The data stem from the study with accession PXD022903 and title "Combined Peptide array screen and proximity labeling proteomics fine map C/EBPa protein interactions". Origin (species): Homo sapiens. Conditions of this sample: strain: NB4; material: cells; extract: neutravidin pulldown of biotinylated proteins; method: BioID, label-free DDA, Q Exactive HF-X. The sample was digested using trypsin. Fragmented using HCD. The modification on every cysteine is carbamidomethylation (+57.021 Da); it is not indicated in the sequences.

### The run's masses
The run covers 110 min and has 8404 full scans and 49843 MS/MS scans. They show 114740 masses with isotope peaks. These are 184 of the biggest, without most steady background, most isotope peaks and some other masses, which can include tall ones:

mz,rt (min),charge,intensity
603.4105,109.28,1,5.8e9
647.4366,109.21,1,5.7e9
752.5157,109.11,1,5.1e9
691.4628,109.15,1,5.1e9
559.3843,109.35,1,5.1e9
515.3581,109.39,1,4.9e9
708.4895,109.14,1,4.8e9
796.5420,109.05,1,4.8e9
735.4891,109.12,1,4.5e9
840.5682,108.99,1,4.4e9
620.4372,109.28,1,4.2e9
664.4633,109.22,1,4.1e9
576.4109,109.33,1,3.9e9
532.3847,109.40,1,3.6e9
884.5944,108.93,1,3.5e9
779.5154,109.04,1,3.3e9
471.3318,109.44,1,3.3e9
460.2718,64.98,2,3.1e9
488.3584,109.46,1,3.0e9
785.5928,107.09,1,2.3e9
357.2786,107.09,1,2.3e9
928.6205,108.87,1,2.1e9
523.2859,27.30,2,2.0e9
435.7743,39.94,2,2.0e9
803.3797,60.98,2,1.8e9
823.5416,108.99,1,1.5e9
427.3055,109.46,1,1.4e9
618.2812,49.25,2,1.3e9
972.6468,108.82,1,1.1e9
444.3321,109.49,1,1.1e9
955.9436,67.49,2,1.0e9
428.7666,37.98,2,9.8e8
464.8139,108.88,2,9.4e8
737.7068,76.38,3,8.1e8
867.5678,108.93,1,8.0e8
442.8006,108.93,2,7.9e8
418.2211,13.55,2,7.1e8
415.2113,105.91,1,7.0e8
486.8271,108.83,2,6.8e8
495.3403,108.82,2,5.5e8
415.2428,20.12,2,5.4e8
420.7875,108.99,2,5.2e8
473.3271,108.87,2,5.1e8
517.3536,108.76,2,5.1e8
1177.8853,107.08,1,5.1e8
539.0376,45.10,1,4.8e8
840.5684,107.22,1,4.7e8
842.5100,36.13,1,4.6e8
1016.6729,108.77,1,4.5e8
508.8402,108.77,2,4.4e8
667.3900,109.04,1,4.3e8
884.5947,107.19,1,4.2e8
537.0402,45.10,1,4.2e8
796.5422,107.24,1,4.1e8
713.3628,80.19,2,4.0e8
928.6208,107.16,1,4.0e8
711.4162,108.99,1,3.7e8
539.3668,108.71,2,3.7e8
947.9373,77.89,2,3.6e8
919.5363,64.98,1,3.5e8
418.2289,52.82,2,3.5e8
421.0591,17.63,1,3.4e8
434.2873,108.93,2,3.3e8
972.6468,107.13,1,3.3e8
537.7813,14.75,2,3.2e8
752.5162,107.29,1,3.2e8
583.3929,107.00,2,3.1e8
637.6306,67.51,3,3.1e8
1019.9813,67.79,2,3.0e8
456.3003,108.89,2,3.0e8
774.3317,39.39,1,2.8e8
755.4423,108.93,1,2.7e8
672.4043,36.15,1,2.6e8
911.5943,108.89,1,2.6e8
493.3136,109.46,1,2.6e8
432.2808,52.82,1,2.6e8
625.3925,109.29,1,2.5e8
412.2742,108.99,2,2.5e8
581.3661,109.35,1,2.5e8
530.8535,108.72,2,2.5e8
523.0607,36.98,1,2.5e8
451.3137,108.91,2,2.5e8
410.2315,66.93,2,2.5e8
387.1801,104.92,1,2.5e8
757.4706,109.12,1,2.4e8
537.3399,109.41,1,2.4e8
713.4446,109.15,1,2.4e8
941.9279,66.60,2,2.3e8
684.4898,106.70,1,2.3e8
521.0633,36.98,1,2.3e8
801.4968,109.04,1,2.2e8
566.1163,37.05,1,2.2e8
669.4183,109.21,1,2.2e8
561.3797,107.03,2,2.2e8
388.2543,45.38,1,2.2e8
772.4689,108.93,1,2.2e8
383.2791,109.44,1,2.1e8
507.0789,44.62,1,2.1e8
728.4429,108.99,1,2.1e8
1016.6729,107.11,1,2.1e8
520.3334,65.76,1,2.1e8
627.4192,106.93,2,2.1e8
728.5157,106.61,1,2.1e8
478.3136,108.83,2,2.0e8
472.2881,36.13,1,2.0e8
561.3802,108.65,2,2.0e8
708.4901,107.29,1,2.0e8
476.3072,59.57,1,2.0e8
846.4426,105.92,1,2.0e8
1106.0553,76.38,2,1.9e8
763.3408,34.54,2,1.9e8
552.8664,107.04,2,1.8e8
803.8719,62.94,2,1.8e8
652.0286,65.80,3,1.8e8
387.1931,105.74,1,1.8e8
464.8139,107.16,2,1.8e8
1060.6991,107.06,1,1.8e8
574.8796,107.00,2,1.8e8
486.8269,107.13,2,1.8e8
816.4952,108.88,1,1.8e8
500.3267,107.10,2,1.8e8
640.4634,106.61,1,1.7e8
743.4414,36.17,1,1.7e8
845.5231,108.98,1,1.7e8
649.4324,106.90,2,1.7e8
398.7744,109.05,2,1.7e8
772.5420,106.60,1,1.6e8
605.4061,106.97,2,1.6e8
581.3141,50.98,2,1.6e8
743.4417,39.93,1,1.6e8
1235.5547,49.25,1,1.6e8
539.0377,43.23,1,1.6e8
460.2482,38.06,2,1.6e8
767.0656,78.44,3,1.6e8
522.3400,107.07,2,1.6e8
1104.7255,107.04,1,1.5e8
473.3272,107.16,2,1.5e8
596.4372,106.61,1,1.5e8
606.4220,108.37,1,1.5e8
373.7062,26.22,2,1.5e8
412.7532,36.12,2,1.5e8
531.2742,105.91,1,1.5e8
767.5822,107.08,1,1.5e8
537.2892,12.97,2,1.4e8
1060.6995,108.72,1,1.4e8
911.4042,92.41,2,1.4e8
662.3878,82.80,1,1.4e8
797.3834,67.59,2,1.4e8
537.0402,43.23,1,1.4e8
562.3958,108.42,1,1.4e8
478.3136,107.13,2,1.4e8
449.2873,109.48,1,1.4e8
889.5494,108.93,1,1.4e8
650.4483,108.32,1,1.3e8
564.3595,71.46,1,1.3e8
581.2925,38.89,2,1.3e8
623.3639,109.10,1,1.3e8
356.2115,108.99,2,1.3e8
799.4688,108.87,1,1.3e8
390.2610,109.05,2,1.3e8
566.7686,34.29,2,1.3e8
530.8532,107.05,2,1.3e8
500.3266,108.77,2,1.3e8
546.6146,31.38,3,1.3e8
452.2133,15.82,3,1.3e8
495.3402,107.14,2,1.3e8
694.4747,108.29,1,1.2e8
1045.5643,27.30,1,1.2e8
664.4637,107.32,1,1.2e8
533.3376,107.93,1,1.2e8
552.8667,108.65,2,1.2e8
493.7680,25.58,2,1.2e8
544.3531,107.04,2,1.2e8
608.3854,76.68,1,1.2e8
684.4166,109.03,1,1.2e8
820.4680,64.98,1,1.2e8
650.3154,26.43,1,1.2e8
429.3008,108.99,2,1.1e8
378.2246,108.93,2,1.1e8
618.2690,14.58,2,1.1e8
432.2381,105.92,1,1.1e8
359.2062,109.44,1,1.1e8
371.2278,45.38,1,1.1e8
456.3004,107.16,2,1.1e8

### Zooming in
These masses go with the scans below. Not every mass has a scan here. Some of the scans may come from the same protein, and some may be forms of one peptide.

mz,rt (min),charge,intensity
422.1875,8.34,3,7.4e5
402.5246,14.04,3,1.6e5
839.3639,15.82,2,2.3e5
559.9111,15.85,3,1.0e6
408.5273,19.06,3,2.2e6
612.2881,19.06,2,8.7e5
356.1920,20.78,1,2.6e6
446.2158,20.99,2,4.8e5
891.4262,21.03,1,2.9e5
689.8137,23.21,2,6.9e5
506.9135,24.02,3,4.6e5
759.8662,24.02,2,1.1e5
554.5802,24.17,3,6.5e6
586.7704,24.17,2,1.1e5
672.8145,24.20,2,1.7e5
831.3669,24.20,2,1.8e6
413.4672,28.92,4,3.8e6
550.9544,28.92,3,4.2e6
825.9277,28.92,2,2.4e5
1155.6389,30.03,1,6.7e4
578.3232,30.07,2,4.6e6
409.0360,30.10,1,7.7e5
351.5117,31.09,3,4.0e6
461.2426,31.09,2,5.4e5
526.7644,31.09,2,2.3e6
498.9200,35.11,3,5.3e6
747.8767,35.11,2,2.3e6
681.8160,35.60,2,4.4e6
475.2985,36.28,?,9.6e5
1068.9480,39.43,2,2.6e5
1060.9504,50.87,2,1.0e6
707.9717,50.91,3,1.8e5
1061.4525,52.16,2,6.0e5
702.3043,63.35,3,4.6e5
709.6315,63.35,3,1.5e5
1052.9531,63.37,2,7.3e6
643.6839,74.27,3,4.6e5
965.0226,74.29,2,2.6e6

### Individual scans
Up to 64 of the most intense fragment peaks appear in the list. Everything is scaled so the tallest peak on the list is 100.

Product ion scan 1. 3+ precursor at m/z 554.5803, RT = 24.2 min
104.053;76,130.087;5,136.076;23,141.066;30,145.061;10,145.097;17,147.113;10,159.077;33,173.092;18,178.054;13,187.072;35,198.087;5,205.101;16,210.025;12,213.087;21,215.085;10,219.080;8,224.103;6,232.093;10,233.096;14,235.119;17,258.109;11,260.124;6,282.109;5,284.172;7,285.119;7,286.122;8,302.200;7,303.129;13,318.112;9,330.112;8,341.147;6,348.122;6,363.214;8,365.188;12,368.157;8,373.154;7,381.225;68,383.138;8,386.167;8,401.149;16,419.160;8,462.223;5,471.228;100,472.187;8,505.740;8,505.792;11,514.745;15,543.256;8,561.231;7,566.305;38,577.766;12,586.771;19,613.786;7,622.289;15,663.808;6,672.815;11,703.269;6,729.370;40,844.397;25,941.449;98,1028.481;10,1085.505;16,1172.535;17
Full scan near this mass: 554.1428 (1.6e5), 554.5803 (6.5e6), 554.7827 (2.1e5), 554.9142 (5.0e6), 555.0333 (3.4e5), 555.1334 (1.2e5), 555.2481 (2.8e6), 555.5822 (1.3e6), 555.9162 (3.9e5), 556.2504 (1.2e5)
Interpretation: ADMTASGSPDYGQPHK 99%
From: Friend leukemia integration 1 transcription factor (FLI1, Q01543)
Interpreted peaks:
- imm. M, 104.053
- y1-NH3, 130.087
- imm. Y, 136.076
- internal SG, 145.061
- internal TA-CO, 145.097
- y1, 147.113
- a2, 159.077
- internal TA, 173.092
- b2, 187.072
- internal MT-CO, 205.101
- internal PD, 213.087
- internal MT-H2O, 215.085
- internal SGS, 232.093
- internal MT, 233.096
- internal PH, 235.119
- internal TAS, 260.124
- y2, 284.172
- internal ASGS, 303.129
- b3, 318.112
- internal DMT-H2O, 330.112
- internal DMT, 348.122
- y3-H2O, 363.214
- y6++, 365.188
- y3, 381.225
- b4-H2O, 401.149
- b4, 419.160
- y8-H2O++, 462.223
- y8++, 471.228
- b5-H2O, 472.187
- y9-H2O++, 505.740
- y9++, 514.745
- y10++, 543.256
- internal PDYGQ, 561.231
- y5, 566.305
- y11-H2O++, 577.766
- y11++, 586.771
- y12++, 622.289
- y13-H2O++, 663.808
- y13++, 672.815
- b8-H2O, 703.269
- y6, 729.370
- y7, 844.397
- y8, 941.449
- y9, 1028.481
- y10, 1085.505
- y11, 1172.535

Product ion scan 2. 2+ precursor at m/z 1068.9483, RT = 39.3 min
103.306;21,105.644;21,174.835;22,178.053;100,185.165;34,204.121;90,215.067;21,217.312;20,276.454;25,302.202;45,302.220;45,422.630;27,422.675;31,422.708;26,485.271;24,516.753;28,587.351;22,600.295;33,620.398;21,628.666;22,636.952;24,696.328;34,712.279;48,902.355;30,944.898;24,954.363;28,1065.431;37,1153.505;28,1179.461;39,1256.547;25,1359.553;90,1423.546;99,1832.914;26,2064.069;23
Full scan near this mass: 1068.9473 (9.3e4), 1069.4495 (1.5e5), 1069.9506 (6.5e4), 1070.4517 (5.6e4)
Interpretation: LVGGGESNPM(+15.99)NYNSYM(+15.99)DEK 90%
From: Friend leukemia integration 1 transcription factor (FLI1, Q01543)
Interpreted peaks:
- a2, 185.165
- b7, 600.295
- b8-H2O, 696.328
- y11++, 712.279
- y7, 902.355
- y17-NH3++, 954.363
- y9, 1179.461
- y11-CH4SO, 1359.553
- y11, 1423.546

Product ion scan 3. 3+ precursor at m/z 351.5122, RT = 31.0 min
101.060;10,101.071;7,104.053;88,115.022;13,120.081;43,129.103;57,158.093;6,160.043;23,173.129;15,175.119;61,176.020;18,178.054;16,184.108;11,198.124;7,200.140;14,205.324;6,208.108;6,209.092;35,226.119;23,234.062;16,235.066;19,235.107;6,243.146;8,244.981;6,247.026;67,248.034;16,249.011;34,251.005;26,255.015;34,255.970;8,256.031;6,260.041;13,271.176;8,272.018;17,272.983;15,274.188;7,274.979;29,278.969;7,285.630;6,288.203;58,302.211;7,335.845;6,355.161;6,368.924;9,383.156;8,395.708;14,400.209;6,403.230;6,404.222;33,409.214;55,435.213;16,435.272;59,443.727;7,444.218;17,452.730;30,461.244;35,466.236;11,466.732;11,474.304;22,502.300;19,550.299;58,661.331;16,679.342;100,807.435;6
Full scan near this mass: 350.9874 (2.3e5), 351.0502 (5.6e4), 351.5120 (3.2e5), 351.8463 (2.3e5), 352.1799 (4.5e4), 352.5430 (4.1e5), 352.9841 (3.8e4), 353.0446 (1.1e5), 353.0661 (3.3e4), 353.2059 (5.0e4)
Interpretation: MNKEDFLR 99%
From: Friend leukemia integration 1 transcription factor (FLI1, Q01543)
Interpreted peaks:
- imm. M, 104.053
- imm. F, 120.081
- y1-NH3, 158.093
- y1, 175.119
- internal NK, 243.146
- y2-NH3, 271.176
- y2, 288.203
- y6-NH3++, 395.708
- y6++, 404.222
- y3, 435.272
- y7-NH3++, 452.730
- y7++, 461.244
- y4, 550.299
- y5-H2O, 661.331
- y5, 679.342
- y6, 807.435

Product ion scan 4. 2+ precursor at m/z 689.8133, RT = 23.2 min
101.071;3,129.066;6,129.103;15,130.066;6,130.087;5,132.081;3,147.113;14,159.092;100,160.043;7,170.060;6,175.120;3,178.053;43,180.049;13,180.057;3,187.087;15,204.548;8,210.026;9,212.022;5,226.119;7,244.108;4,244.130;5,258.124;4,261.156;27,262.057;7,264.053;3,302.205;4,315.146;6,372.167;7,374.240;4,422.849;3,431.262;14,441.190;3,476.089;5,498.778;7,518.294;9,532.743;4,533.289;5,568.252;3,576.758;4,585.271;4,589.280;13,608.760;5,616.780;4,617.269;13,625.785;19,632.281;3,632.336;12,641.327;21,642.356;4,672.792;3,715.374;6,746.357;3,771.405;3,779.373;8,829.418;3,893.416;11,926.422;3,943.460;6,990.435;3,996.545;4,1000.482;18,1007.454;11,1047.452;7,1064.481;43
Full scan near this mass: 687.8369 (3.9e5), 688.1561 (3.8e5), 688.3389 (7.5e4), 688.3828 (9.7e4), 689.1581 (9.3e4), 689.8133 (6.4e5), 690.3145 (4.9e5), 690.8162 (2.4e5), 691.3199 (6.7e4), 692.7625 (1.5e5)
Interpretation: GAWGNNM(+15.99)NSGLNK 99%
From: Friend leukemia integration 1 transcription factor (FLI1, Q01543)
Interpreted peaks:
- a2, 101.071
- b2, 129.066
- y1-H2O, 129.103
- y1-NH3, 130.087
- y1, 147.113
- imm. W, 159.092
- internal WG, 244.108
- y2-NH3, 244.130
- internal AW, 258.124
- y2, 261.156
- b3, 315.146
- b4, 372.167
- y3, 374.240
- y4, 431.262
- y5, 518.294
- y10++, 532.743
- y11-H2O++, 616.780
- y11-NH3++, 617.269
- y11++, 625.785
- y6, 632.336
- y7-CH4SO, 715.374
- y7, 779.373
- y8-CH4SO, 829.418
- y8, 893.416
- y9-CH4SO, 943.460
- y9-NH3, 990.435
- y10-CH4SO, 1000.482
- y9, 1007.454
- y10-NH3, 1047.452
- y10, 1064.481

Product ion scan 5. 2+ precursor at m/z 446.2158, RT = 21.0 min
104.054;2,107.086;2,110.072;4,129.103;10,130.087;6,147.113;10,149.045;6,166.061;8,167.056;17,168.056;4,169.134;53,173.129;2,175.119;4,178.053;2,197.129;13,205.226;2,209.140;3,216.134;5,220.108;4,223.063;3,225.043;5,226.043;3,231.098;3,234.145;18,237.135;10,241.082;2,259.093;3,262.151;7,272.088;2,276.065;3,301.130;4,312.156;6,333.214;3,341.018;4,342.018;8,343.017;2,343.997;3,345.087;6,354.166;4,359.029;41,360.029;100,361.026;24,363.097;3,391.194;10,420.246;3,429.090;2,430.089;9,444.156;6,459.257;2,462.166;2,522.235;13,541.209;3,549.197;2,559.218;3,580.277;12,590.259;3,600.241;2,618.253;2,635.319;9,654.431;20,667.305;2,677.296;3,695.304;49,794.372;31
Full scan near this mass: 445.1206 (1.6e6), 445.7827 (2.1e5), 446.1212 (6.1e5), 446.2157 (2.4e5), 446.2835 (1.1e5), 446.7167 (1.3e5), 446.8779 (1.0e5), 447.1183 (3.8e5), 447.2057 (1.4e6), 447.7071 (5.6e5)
Interpretation: PVDCSVSK 99%
From: Friend leukemia integration 1 transcription factor (FLI1, Q01543)
Interpreted peaks:
- y1-H2O, 129.103
- y1-NH3, 130.087
- y1, 147.113
- a2, 169.134
- b2, 197.129
- y2-H2O, 216.134
- y2, 234.145
- b3, 312.156
- y3, 333.214
- internal DCS-H2O, 345.087
- internal DCS, 363.097
- y4, 420.246
- internal VDCS, 462.166
- b5-H2O, 541.209
- b5, 559.218
- y5, 580.277
- y6-H2O, 677.296
- y6, 695.304
- y7, 794.372

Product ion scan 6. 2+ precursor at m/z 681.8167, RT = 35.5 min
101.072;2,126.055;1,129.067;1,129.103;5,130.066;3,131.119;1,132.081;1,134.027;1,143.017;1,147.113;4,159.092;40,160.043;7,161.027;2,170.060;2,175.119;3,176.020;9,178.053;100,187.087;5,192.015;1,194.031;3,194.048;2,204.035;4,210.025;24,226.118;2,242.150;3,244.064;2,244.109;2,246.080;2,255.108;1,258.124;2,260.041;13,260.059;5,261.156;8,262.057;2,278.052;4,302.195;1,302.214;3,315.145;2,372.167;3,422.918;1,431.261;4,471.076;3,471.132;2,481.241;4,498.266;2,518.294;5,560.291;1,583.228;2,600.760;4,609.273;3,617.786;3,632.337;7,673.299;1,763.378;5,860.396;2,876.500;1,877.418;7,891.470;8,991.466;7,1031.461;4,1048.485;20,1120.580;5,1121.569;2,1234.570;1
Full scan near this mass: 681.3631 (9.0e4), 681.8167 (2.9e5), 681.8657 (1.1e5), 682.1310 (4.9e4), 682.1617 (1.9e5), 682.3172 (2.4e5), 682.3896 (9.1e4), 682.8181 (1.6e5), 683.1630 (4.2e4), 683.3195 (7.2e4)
Compared with scan 4, this peptide measures about 15.99 Da lighter. The peaks in common include scan 4's b2, b3, b4, y1, y2, y4, y5 and y6. Shifted by that mass, divided by the ion's charge: that scan's y7 to 763.378, y8 to 877.418, y9 to 991.466, y10 to 1048.485, y11++ to 617.786.
Interpretation: GAWGNNMNSGLNK 99%
From: Friend leukemia integration 1 transcription factor (FLI1, Q01543)
Interpreted peaks:
- a2, 101.072
- b2, 129.067
- y1-H2O, 129.103
- y1, 147.113
- imm. W, 159.092
- y2, 261.156
- b3, 315.145
- b4, 372.167
- y4, 431.261
- y5, 518.294
- b6-NH3, 583.228
- y11-NH3++, 609.273
- y11++, 617.786
- y6, 632.337
- precursor-NH3++, 673.299
- y7, 763.378
- y8-NH3, 860.396
- y8, 877.418
- y9, 991.466
- y10-NH3, 1031.461
- y10, 1048.485
- y11, 1234.570

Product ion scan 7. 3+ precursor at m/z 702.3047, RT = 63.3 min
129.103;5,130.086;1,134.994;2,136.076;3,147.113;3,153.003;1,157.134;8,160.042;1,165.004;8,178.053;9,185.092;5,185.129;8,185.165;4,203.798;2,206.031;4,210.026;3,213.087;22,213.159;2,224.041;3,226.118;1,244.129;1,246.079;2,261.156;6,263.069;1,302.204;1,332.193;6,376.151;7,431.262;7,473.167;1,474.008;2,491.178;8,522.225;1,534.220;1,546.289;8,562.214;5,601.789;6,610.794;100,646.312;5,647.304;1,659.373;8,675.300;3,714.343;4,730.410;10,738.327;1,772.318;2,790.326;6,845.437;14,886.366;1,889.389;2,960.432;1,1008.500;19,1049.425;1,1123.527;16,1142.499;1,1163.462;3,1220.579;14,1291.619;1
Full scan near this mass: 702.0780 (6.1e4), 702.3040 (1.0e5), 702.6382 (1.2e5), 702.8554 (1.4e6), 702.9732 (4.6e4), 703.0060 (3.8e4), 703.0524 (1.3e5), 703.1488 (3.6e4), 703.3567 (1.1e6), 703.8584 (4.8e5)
Interpretation: LVGGGESNPMNYNSYMDEK 90%
From: Friend leukemia integration 1 transcription factor (FLI1, Q01543)
Interpreted peaks:
- y1-H2O, 129.103
- y1-NH3, 130.086
- imm. Y, 136.076
- y1, 147.113
- a2, 185.165
- b2, 213.159
- y4, 522.225
- b8, 714.343
- y6, 772.318
- y7, 886.366
- y8, 1049.425
- y9, 1163.462
Another precursor seems to contribute: LAPDYDALDVANK, 2+, precursor 702.85. Ions: b2 185.129, y2 261.156, y3 332.193, y4 431.262, y5 546.289, y6 659.373, b6 675.300, y7 730.410, y8 845.437, y9 1008.500, y10 1123.527, y11 1220.579, y12 1291.619

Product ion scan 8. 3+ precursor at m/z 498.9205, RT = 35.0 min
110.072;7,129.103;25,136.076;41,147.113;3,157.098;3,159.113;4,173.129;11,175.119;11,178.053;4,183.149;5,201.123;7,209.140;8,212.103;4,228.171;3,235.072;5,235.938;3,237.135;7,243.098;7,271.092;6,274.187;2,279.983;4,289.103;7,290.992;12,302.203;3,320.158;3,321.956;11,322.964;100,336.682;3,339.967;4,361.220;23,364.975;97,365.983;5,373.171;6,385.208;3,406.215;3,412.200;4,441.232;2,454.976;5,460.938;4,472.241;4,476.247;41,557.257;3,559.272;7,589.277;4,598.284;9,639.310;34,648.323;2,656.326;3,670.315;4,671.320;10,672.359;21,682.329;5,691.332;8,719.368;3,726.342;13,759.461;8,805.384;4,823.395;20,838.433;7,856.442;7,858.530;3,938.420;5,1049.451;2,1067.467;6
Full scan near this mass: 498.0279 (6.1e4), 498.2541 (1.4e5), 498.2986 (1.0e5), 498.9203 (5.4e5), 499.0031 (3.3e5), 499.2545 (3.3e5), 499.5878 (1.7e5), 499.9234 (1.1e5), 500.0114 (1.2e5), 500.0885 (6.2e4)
Interpretation: LSVKEDPSYDSVR 99%
From: Friend leukemia integration 1 transcription factor (FLI1, Q01543)
Interpreted peaks:
- imm. Y, 136.076
- a2, 173.129
- y1, 175.119
- b2, 201.123
- internal VK, 228.171
- y2, 274.187
- y5++, 320.158
- b6++, 336.682
- y3, 361.220
- internal KED, 373.171
- b7++, 385.208
- y7++, 412.200
- internal VKED, 472.241
- y4, 476.247
- y10-H2O++, 589.277
- y10++, 598.284
- y5, 639.310
- b6, 672.359
- y12-H2O++, 682.329
- y12++, 691.332
- y6, 726.342
- y7-H2O, 805.384
- y7, 823.395
- b8-H2O, 838.433
- b8, 856.442
- y8, 938.420
- y9-H2O, 1049.451
- y9, 1067.467

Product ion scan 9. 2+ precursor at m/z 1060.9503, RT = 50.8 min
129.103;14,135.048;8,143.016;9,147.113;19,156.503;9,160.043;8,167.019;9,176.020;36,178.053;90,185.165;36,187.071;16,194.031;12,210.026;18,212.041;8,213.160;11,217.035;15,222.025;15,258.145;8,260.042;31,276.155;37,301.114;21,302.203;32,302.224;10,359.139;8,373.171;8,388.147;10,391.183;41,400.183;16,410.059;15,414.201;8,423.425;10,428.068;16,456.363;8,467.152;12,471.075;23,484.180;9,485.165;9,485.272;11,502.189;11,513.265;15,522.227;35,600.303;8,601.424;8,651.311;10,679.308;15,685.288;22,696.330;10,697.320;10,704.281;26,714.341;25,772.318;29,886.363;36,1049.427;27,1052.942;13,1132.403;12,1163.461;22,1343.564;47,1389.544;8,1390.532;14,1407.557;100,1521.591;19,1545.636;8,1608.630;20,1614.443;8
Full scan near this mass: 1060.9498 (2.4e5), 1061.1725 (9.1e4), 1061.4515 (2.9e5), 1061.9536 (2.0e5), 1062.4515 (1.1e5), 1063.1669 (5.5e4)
Compared with scan 2, the neutral mass is about 16.00 Da lighter. Shared peaks include scan 2's b7. Moved by the same mass, divided by the ion's charge: that scan's y7 to 886.363, y9 to 1163.461, y11 to 1407.557, y11++ to 704.281.
Interpretation: LVGGGESNPM(+15.99)NYNSYMDEK 99%
From: Friend leukemia integration 1 transcription factor (FLI1, Q01543)
Interpreted peaks:
- y1-H2O, 129.103
- y1, 147.113
- a2, 185.165
- internal GE, 187.071
- b2, 213.160
- y2-H2O, 258.145
- y2, 276.155
- internal GGGE, 301.114
- internal NPM(+15.99), 359.139
- y3-H2O, 373.171
- internal GESN, 388.147
- y3, 391.183
- a6, 485.272
- b6, 513.265
- y4, 522.227
- b7, 600.303
- y5, 685.288
- b8-H2O, 696.330
- b8-NH3, 697.320
- y11++, 704.281
- b8, 714.341
- y6, 772.318
- y7, 886.363
- y8, 1049.427
- y9, 1163.461
- y11-CH4SO, 1343.564
- y11-H2O, 1389.544
- y11-NH3, 1390.532
- y11, 1407.557
- y12, 1521.591
- y13, 1608.630

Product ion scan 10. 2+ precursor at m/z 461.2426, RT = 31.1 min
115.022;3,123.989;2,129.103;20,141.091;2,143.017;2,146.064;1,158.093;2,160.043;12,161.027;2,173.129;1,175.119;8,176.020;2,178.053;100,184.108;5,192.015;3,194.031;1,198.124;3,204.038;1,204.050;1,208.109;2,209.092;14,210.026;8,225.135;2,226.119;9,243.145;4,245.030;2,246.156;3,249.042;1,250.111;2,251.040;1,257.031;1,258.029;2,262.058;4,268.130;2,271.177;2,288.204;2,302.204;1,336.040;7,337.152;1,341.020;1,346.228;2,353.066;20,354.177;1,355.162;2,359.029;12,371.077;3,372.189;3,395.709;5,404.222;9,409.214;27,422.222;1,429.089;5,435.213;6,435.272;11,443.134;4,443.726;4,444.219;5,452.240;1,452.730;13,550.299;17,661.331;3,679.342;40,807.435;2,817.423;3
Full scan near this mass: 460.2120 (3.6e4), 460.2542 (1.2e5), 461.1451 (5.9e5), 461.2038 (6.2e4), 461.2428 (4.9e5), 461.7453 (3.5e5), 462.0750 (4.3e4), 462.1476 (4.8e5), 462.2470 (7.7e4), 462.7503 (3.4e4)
Against scan 3, the neutral mass is about 131.04 Da lighter. The two peak together, so the shorter may have broken off the longer in the ion source. Shared peaks include scan 3's y1, y2, y3, y4, y5, y6 and y6++.
Interpretation: NKEDFLR 99%
From: Friend leukemia integration 1 transcription factor (FLI1, Q01543)
Interpreted peaks:
- y1-NH3, 158.093
- y1, 175.119
- b2-H2O, 225.135
- b2-NH3, 226.119
- b2, 243.145
- y2-NH3, 271.177
- y2, 288.204
- b3-H2O, 354.177
- b3-NH3, 355.162
- b3, 372.189
- y6-NH3++, 395.709
- y6++, 404.222
- y3, 435.272
- precursor-H2O++, 452.240
- precursor-NH3++, 452.730
- y4, 550.299
- y5-H2O, 661.331
- y5, 679.342
- y6, 807.435

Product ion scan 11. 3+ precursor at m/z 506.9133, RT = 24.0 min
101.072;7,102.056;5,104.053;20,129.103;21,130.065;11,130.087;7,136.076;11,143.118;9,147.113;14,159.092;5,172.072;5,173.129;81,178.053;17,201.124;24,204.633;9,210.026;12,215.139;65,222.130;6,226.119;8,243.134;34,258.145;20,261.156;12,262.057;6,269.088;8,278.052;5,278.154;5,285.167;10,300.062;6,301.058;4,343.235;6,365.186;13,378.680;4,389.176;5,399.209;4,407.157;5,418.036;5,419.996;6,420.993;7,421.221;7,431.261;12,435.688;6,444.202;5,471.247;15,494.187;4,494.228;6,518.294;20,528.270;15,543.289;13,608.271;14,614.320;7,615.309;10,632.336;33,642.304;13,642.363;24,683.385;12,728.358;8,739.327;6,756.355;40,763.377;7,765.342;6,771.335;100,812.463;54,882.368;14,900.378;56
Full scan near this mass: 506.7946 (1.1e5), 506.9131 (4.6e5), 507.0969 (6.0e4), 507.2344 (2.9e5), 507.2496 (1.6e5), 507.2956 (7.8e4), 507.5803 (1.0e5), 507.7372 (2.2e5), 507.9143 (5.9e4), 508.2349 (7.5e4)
Relative to scan 6, this peptide measures about 156.10 Da heavier. Shared peaks include scan 6's y1, y2, y4, y5, y6 and y7. Moved by the same mass: scan 6's b2 to 285.167 (b3 here), b3 to 471.247 (b4 here), b4 to 528.270 (b5 here).
Interpretation: RGAWGNNMNSGLNK 99%
From: Friend leukemia integration 1 transcription factor (FLI1, Q01543)
Interpreted peaks:
- imm. M, 104.053
- y1-H2O, 129.103
- y1-NH3, 130.087
- y1, 147.113
- imm. W, 159.092
- internal SGL, 258.145
- y2, 261.156
- b3, 285.167
- b7++, 378.680
- y4, 431.261
- b8-NH3++, 435.688
- b8++, 444.202
- b4, 471.247
- y5, 518.294
- b5, 528.270
- y6-H2O, 614.320
- y6-NH3, 615.309
- y6, 632.336
- a7, 728.358
- b7-NH3, 739.327
- b7, 756.355
- y7, 763.377
Another precursor seems to contribute: IEYNESMK, 2+, precursor 507.23. Ions: b2 243.134, y2 278.154, y3 365.186, y4 494.228, y5 608.271, y6 771.335, y7 900.378

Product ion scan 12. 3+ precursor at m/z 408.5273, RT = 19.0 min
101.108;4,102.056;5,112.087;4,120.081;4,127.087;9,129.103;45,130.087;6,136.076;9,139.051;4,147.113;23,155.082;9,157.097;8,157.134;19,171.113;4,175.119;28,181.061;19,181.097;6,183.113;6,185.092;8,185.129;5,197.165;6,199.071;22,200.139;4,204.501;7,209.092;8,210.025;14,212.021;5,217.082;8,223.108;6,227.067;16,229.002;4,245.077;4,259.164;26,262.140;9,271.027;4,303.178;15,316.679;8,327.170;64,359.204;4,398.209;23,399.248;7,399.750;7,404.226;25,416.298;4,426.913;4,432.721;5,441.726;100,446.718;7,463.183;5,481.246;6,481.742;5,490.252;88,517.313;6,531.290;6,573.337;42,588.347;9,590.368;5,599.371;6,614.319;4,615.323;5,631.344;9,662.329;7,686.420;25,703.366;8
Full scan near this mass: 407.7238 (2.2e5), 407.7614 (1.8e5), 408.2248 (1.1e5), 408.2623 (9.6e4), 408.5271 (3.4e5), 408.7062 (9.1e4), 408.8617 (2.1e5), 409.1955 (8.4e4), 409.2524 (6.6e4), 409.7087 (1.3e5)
Interpretation: EDPSYDSVRR 99%
From: Friend leukemia integration 1 transcription factor (FLI1, Q01543)
Interpreted peaks:
- a1, 102.056
- imm. R-NH3, 112.087
- imm. Y, 136.076
- y1, 175.119
- a2, 217.082
- b2-H2O, 227.067
- b2, 245.077
- y4++, 259.164
- y5++, 316.679
- y8+++, 327.170
- y6++, 398.209
- y7-H2O++, 432.721
- y7++, 441.726
- internal DPSY, 463.183
- y8-H2O++, 481.246
- y8-NH3++, 481.742
- y8++, 490.252
- y5-NH3, 615.323

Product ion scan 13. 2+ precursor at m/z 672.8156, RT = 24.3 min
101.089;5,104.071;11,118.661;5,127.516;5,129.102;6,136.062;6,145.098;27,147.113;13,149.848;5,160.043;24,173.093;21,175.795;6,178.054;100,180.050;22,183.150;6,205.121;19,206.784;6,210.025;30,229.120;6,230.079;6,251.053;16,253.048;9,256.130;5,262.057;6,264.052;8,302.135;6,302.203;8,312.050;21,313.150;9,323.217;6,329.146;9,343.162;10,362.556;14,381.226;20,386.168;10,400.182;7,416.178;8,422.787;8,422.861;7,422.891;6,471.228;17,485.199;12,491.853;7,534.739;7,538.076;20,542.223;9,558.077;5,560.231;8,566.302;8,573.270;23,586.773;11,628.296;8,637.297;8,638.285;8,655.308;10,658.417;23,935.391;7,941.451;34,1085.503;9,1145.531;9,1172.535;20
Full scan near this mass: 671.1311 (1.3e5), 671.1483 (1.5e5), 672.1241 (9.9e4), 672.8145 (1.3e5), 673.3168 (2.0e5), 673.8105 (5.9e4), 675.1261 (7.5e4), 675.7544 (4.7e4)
Compared with scan 1, this peptide measures about 317.10 Da lighter. The peaks in common include that scan's y1, y3, y5, y8, y8++, y10, y11 and y11++.
Interpretation: TASGSPDYGQPHK 99%
From: Friend leukemia integration 1 transcription factor (FLI1, Q01543)
Interpreted peaks:
- y1-H2O, 129.102
- a2, 145.098
- y1, 147.113
- b2, 173.093
- internal SGSP, 329.146
- y3, 381.226
- b5-H2O, 386.168
- y8++, 471.228
- y10-NH3++, 534.739
- y5, 566.302
- y11++, 586.773
- y8, 941.451
- y10, 1085.503
- y11, 1172.535

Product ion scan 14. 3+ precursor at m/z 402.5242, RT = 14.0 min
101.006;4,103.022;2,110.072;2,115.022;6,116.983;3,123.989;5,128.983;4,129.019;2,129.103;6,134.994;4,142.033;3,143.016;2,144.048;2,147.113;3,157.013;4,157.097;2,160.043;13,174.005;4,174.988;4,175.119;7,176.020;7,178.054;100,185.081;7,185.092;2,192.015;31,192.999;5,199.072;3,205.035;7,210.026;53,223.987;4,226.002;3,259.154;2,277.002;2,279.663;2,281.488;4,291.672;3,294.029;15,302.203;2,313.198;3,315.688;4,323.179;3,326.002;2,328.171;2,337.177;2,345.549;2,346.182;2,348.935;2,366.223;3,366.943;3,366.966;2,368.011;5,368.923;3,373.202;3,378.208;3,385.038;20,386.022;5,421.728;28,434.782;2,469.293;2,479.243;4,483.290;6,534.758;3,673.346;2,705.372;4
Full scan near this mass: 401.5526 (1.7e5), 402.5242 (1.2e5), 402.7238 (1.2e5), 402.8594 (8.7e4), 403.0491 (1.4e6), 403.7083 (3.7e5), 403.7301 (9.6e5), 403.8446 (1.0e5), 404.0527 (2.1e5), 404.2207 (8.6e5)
Interpretation: M(+15.99)TDPDEVARR 90%
From: Friend leukemia integration 1 transcription factor (FLI1, Q01543) (or a close relative)
Interpreted peaks:
- y1, 175.119
- b2-CH4SO, 185.092
- y7+++, 281.488
- y5++, 315.688
- y6++, 373.202
- y7++, 421.728
- y8++, 479.243

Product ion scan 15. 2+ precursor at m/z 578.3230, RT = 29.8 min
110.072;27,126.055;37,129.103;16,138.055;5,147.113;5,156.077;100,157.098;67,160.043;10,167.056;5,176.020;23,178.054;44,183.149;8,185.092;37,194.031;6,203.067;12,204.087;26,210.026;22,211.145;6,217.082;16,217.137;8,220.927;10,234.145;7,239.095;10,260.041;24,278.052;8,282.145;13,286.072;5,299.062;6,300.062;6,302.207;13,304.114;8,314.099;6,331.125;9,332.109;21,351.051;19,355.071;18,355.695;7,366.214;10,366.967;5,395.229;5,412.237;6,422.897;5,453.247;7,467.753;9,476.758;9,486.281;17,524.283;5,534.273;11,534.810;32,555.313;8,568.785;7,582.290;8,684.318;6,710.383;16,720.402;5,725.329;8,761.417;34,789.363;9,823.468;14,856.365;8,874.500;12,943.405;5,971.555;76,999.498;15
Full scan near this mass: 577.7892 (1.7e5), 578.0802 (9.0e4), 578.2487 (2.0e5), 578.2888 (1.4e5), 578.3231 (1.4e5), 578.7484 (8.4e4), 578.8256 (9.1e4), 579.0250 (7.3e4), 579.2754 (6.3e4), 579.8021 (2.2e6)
Interpretation: SPPLGGAQTISK 99%
From: Friend leukemia integration 1 transcription factor (FLI1, Q01543)
Interpreted peaks:
- y1-H2O, 129.103
- y1, 147.113
- a2, 157.098
- b2, 185.092
- y2, 234.145
- b3, 282.145
- b4, 395.229
- y10++, 486.281
- internal PLGGAQ, 524.283
- y11++, 534.810
- y8, 761.417
- y9, 874.500
- y10, 971.555

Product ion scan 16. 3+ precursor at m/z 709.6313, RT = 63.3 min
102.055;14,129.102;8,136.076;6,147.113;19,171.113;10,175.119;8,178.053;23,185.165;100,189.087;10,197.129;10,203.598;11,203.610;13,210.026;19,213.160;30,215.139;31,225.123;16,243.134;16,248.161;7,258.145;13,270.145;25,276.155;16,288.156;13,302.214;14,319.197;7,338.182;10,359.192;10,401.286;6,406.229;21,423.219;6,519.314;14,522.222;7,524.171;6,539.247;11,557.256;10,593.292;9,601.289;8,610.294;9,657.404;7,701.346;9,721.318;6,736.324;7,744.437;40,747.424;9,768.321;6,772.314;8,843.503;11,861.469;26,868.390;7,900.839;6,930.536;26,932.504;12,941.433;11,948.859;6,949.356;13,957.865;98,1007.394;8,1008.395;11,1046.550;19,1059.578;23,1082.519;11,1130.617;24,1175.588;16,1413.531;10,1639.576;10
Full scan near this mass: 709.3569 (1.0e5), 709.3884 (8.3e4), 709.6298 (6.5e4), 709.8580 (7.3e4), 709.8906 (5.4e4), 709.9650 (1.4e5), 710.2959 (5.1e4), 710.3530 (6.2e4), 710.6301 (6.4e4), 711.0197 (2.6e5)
Interpretation: LVGGGESNPMNYNSYMDEK with a sodium ion in place of a proton (+21.982 Da) (unlocalised) 40%
From: Friend leukemia integration 1 transcription factor (FLI1, Q01543), if the peptide is right
Interpreted peaks:
- imm. E, 102.055
- y1-H2O, 129.102
- imm. Y, 136.076
- y1, 147.113
- a2, 185.165
- b2, 213.160
- y2-H2O, 258.145
- y2, 276.155
- y4, 522.222
- b8, 736.324
- y6, 772.314
- y15++, 900.839
- y17-H2O++, 948.859
- y17-NH3++, 949.356
- y17++, 957.865
- y18++, 1007.394

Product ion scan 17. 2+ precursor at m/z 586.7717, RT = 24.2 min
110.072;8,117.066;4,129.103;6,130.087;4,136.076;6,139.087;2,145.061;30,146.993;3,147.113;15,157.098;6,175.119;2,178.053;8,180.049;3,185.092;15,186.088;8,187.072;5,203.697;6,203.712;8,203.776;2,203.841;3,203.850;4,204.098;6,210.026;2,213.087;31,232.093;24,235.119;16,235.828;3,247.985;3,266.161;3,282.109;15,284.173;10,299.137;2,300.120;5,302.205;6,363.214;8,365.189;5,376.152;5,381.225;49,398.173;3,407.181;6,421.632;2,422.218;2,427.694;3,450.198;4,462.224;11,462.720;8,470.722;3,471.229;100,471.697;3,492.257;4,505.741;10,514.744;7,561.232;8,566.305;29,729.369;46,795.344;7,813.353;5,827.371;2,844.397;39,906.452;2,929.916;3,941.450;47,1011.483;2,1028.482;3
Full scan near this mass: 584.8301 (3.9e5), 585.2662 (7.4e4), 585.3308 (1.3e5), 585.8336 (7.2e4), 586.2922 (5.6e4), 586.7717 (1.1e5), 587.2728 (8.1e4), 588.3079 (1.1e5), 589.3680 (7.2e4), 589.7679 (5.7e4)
Relative to scan 13, the neutral mass is about 172.09 Da lighter. Recurring here: that scan's y1, y3, y5, y8 and y8++.
Interpretation: SGSPDYGQPHK 99%
From: Friend leukemia integration 1 transcription factor (FLI1, Q01543)
Interpreted peaks:
- imm. H, 110.072
- a2, 117.066
- y1-H2O, 129.103
- y1-NH3, 130.087
- imm. Y, 136.076
- b2, 145.061
- y1, 147.113
- internal SP-CO, 157.098
- internal SP, 185.092
- internal GQ, 186.088
- a3, 204.098
- internal PD, 213.087
- b3, 232.093
- internal PH, 235.119
- y2-H2O, 266.161
- internal SPD-H2O, 282.109
- y2, 284.173
- internal SPD, 300.120
- y3-H2O, 363.214
- y6++, 365.189
- internal PDY, 376.152
- y3, 381.225
- y8-H2O++, 462.224
- y8-NH3++, 462.720
- y8++, 471.229
- y4-NH3, 492.257
- y9-H2O++, 505.741
- y9++, 514.744
- internal PDYGQ, 561.232
- y5, 566.305
- y6, 729.369
- y7-NH3, 827.371
- y7, 844.397
- y8, 941.450
- y9, 1028.482

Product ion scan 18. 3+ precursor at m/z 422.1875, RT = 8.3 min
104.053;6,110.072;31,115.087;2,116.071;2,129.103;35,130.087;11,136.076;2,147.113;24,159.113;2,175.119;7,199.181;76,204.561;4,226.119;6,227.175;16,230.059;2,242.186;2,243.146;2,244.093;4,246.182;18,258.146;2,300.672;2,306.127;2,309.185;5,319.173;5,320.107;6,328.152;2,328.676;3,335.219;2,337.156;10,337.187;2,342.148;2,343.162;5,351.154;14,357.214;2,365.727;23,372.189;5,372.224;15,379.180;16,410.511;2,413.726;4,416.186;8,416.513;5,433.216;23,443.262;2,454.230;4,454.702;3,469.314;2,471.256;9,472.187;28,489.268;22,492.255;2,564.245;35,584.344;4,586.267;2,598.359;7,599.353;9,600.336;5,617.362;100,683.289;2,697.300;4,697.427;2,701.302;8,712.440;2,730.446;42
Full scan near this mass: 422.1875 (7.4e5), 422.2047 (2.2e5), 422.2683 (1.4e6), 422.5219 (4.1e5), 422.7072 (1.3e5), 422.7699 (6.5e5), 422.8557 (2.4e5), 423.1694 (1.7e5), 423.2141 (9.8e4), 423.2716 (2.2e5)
Interpretation: REYDHMNGSR 99%
From: Friend leukemia integration 1 transcription factor (FLI1, Q01543)
Interpreted peaks:
- imm. M, 104.053
- imm. H, 110.072
- imm. Y, 136.076
- y1, 175.119
- y3, 319.173
- b5-H2O++, 342.148
- b5++, 351.154
- precursor-H2O+++, 416.186
- precursor-NH3+++, 416.513
- y4, 433.216
- b4, 564.245
- b5-H2O, 683.289
- b5, 701.302
Another precursor seems to contribute: IIKNEVK, 2+, precursor 422.27. Ions: y1 147.113, b2 227.175, y2 246.182, b4 469.314, y4 489.268, b5 598.359, y5 617.362, b6 697.427, y6 730.446

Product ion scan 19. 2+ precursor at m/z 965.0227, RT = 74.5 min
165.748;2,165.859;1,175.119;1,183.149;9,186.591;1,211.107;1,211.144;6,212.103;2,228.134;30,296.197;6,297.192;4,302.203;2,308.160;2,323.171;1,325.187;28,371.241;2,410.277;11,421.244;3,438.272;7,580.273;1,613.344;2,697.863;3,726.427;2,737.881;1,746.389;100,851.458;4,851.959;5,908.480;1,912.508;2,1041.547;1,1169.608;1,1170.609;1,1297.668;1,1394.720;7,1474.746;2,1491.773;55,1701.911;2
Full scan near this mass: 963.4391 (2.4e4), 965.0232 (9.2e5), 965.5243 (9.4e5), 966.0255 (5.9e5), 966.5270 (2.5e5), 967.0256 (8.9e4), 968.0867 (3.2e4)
Interpretation: INPLPPQQEWINQPVR 99%
From: Friend leukemia integration 1 transcription factor (FLI1, Q01543)
Interpreted peaks:
- y1, 175.119
- internal PL-CO, 183.149
- b2-NH3, 211.107
- internal PL, 211.144
- internal NP, 212.103
- b2, 228.134
- a3, 297.192
- b3-NH3, 308.160
- internal PPQ, 323.171
- b3, 325.187
- y3, 371.241
- a4, 410.277
- b4-NH3, 421.244
- b4, 438.272
- internal PPQQE, 580.273
- y5, 613.344
- y11++, 697.863
- y6, 726.427
- y12-NH3++, 737.881
- y12++, 746.389
- y14++, 851.458
- y14++ isotope, 851.959
- y15++, 908.480
- y7, 912.508
- y8, 1041.547
- y9, 1169.608
- y9 isotope, 1170.609
- y10, 1297.668
- y11, 1394.720
- y12-NH3, 1474.746
- y12, 1491.773
- y14, 1701.911

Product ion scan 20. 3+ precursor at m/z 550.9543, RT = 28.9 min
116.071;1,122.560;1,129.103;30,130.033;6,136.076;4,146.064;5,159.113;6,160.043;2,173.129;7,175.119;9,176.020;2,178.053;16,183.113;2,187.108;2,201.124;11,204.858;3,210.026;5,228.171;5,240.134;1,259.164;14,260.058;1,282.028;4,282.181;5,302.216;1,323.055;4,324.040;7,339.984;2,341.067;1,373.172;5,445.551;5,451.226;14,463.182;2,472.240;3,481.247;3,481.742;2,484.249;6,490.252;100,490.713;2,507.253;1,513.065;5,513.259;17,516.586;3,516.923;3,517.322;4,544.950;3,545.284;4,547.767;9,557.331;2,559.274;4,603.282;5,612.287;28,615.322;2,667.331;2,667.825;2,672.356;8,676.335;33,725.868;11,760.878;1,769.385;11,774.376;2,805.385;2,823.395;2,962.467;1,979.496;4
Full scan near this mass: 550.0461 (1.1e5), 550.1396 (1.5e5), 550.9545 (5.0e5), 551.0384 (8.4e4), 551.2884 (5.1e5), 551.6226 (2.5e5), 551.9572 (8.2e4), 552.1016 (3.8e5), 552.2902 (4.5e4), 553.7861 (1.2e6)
Against scan 8, the neutral mass is about 156.10 Da heavier. The peaks in common include scan 8's b2, b6 and y1. Moved by the same mass, divided by the ion's charge: that scan's y3 to 517.322 (y4 here), y7 to 979.496 (y8 here), y7++ to 490.252 (y8++ here), y10++ to 676.335 (y11++ here), y12++ to 769.385 (y13++ here).
Interpretation: LSVKEDPSYDSVRR 99%
From: Friend leukemia integration 1 transcription factor (FLI1, Q01543)
Interpreted peaks:
- imm. Y, 136.076
- internal SV-CO, 159.113
- a2, 173.129
- y1, 175.119
- b2-H2O, 183.113
- internal SV, 187.108
- b2, 201.124
- internal VK, 228.171
- y4++, 259.164
- b3-H2O, 282.181
- internal KED, 373.172
- y11+++, 451.226
- internal DPSY, 463.182
- internal VKED, 472.240
- y8-H2O++, 481.247
- y8-NH3++, 481.742
- y12+++, 484.249
- y8++, 490.252
- y13+++, 513.259
- y4, 517.322
- precursor-H2O+++, 544.950
- precursor-H2O+++ isotope, 545.284
- y9++, 547.767
- b5, 557.331
- y10-H2O++, 603.282
- y10++, 612.287
- y5-NH3, 615.322
- y11-H2O++, 667.331
- y11-NH3++, 667.825
- b6, 672.356
- y11++, 676.335
- y12++, 725.868
- y13-NH3++, 760.878
- y13++, 769.385
- y8-NH3, 962.467
- y8, 979.496

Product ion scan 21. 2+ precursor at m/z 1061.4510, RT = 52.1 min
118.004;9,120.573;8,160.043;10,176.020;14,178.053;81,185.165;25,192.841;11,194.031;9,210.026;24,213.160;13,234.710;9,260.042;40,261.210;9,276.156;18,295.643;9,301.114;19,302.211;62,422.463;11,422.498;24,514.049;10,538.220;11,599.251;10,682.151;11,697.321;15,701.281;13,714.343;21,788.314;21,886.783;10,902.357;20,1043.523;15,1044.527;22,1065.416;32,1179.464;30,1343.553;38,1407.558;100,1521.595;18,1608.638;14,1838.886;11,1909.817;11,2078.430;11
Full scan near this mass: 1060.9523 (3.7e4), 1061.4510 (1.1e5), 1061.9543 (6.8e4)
Interpretation: LVGGGESNPMNYNSYM(+15.99)DEK via the M+1 peak 99%
From: Friend leukemia integration 1 transcription factor (FLI1, Q01543)
Interpreted peaks:
- a2, 185.165
- b2, 213.160
- y2, 276.156
- internal GGGE, 301.114
- y4, 538.220
- b8-NH3, 697.321
- y5, 701.281
- b8, 714.343
- y6, 788.314
- y7, 902.357
- y8, 1065.416
- y9, 1179.464
- y11-CH4SO, 1343.553
- y11, 1407.558
- y12, 1521.595
- y13, 1608.638

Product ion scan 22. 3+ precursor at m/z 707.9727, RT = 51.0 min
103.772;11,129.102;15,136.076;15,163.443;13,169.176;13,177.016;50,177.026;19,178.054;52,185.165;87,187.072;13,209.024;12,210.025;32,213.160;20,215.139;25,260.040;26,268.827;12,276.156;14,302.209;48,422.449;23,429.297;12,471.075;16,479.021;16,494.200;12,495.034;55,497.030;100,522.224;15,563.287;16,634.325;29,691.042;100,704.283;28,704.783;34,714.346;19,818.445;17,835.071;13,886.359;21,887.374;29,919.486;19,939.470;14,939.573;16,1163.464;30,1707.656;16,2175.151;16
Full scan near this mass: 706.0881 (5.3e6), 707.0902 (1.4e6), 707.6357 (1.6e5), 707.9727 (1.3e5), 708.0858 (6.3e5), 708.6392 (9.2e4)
Interpretation: LVGGGESNPM(+15.99)NYNSYMDEK via the M+1 peak 90%
From: Friend leukemia integration 1 transcription factor (FLI1, Q01543)
Interpreted peaks:
- y1-H2O, 129.102
- imm. Y, 136.076
- a2, 185.165
- b2, 213.160
- y2, 276.156
- y4, 522.224
- y11++, 704.283
- y11++ isotope, 704.783
- b8, 714.346
- y7, 886.359
- y9, 1163.464

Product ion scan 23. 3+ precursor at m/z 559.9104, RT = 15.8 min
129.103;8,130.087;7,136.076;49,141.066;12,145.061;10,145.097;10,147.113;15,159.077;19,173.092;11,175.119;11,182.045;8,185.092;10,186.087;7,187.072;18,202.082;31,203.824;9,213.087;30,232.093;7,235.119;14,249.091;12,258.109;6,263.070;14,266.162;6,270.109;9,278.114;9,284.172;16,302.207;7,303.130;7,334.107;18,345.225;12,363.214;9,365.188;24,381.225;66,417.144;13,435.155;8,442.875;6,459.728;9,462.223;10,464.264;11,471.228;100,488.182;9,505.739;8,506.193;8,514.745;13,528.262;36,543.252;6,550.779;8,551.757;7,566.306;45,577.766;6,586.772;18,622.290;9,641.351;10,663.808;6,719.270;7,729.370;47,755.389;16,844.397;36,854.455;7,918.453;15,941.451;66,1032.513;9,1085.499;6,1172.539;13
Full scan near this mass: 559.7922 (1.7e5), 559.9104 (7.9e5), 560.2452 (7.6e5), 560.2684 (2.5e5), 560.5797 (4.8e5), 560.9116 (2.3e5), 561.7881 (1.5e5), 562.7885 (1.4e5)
Compared with scan 1, the neutral mass is about 15.99 Da heavier. Recurring here: that scan's y8, y8++, y9++, y10, y10++, y11, y11++ and y12++. Shifted by that mass: scan 1's b3 to 334.107, b4 to 435.155.
Interpretation: ADM(+15.99)TASGSPDYGQPHK 99%
From: Friend leukemia integration 1 transcription factor (FLI1, Q01543)
Interpreted peaks:
- y1-H2O, 129.103
- y1-NH3, 130.087
- imm. Y, 136.076
- internal SG, 145.061
- internal TA-CO, 145.097
- y1, 147.113
- a2, 159.077
- internal TA, 173.092
- internal SP, 185.092
- internal GQ, 186.087
- b2, 187.072
- internal PD, 213.087
- internal SGS, 232.093
- internal PH, 235.119
- internal M(+15.99)T, 249.091
- internal DM(+15.99), 263.070
- y2-H2O, 266.162
- b3-CH4SO, 270.109
- y2, 284.172
- internal ASGS, 303.130
- b3, 334.107
- y3-H2O, 363.214
- y6++, 365.188
- y3, 381.225
- b4-H2O, 417.144
- b4, 435.155
- y8-H2O++, 462.223
- y8++, 471.228
- b5-H2O, 488.182
- y9-H2O++, 505.739
- b5, 506.193
- y9++, 514.745
- y10++, 543.252
- y5, 566.306
- y11-H2O++, 577.766
- y11++, 586.772
- y12++, 622.290
- y13-H2O++, 663.808
- b8-H2O, 719.270
- y6, 729.370
- y7, 844.397
- y8, 941.451
- y10, 1085.499
- y11, 1172.539

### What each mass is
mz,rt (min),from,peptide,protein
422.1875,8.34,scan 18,REYDHMNGSR,FLI1
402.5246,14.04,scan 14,M(+15.99)TDPDEVARR,FLI1 (or a close relative)
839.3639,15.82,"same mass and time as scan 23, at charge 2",ADM(+15.99)TASGSPDYGQPHK,FLI1
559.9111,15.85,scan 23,ADM(+15.99)TASGSPDYGQPHK,FLI1
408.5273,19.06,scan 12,EDPSYDSVRR,FLI1
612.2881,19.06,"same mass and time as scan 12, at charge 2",EDPSYDSVRR,FLI1
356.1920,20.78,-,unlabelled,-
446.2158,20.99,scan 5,PVDCSVSK,FLI1
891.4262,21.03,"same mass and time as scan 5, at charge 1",PVDCSVSK,FLI1
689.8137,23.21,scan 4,GAWGNNM(+15.99)NSGLNK,FLI1
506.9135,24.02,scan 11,RGAWGNNMNSGLNK,FLI1
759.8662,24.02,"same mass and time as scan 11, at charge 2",RGAWGNNMNSGLNK,FLI1
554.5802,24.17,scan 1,ADMTASGSPDYGQPHK,FLI1
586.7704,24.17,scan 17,SGSPDYGQPHK,FLI1
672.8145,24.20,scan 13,TASGSPDYGQPHK,FLI1
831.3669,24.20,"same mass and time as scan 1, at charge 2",ADMTASGSPDYGQPHK,FLI1
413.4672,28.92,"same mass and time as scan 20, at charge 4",LSVKEDPSYDSVRR,FLI1
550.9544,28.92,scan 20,LSVKEDPSYDSVRR,FLI1
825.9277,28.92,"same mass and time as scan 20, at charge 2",LSVKEDPSYDSVRR,FLI1
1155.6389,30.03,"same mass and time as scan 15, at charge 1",SPPLGGAQTISK,FLI1
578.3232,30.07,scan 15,SPPLGGAQTISK,FLI1
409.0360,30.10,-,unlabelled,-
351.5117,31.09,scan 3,MNKEDFLR,FLI1
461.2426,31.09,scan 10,NKEDFLR,FLI1
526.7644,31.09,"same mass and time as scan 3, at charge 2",MNKEDFLR,FLI1
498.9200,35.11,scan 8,LSVKEDPSYDSVR,FLI1
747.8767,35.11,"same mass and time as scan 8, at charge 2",LSVKEDPSYDSVR,FLI1
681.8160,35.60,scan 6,GAWGNNMNSGLNK,FLI1
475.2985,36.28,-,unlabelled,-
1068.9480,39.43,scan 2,LVGGGESNPM(+15.99)NYNSYM(+15.99)DEK,FLI1
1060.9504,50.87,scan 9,LVGGGESNPM(+15.99)NYNSYMDEK,FLI1
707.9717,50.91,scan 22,LVGGGESNPM(+15.99)NYNSYMDEK via the M+1 peak,FLI1
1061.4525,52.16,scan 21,LVGGGESNPMNYNSYM(+15.99)DEK via the M+1 peak,FLI1
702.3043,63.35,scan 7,LVGGGESNPMNYNSYMDEK,FLI1
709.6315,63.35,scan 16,"LVGGGESNPMNYNSYMDEK plus a sodium ion in place of a proton (+21.982 Da), site not determined (only a guess)","FLI1, if the peptide is right"
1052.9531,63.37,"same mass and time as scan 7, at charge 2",LVGGGESNPMNYNSYMDEK,FLI1
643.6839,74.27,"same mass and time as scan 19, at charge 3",INPLPPQQEWINQPVR,FLI1
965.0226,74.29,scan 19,INPLPPQQEWINQPVR,FLI1

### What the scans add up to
- Scans 1, 2, 3, 4, 5, 6, 7, 8, 9, 10, 11, 12, 13, 14, 15, 17, 18, 19, 20, 21, 22 and 23: 16 peptides of Friend leukemia integration 1 transcription factor (FLI1, Q01543). These scans cover residues 32-63, 68-77, 80-87, 91-109, 170-177, 214-252 and 311-320 of its 452 residues. 1 of the peptides could also come from a close relative. Scan 16 may belong here too.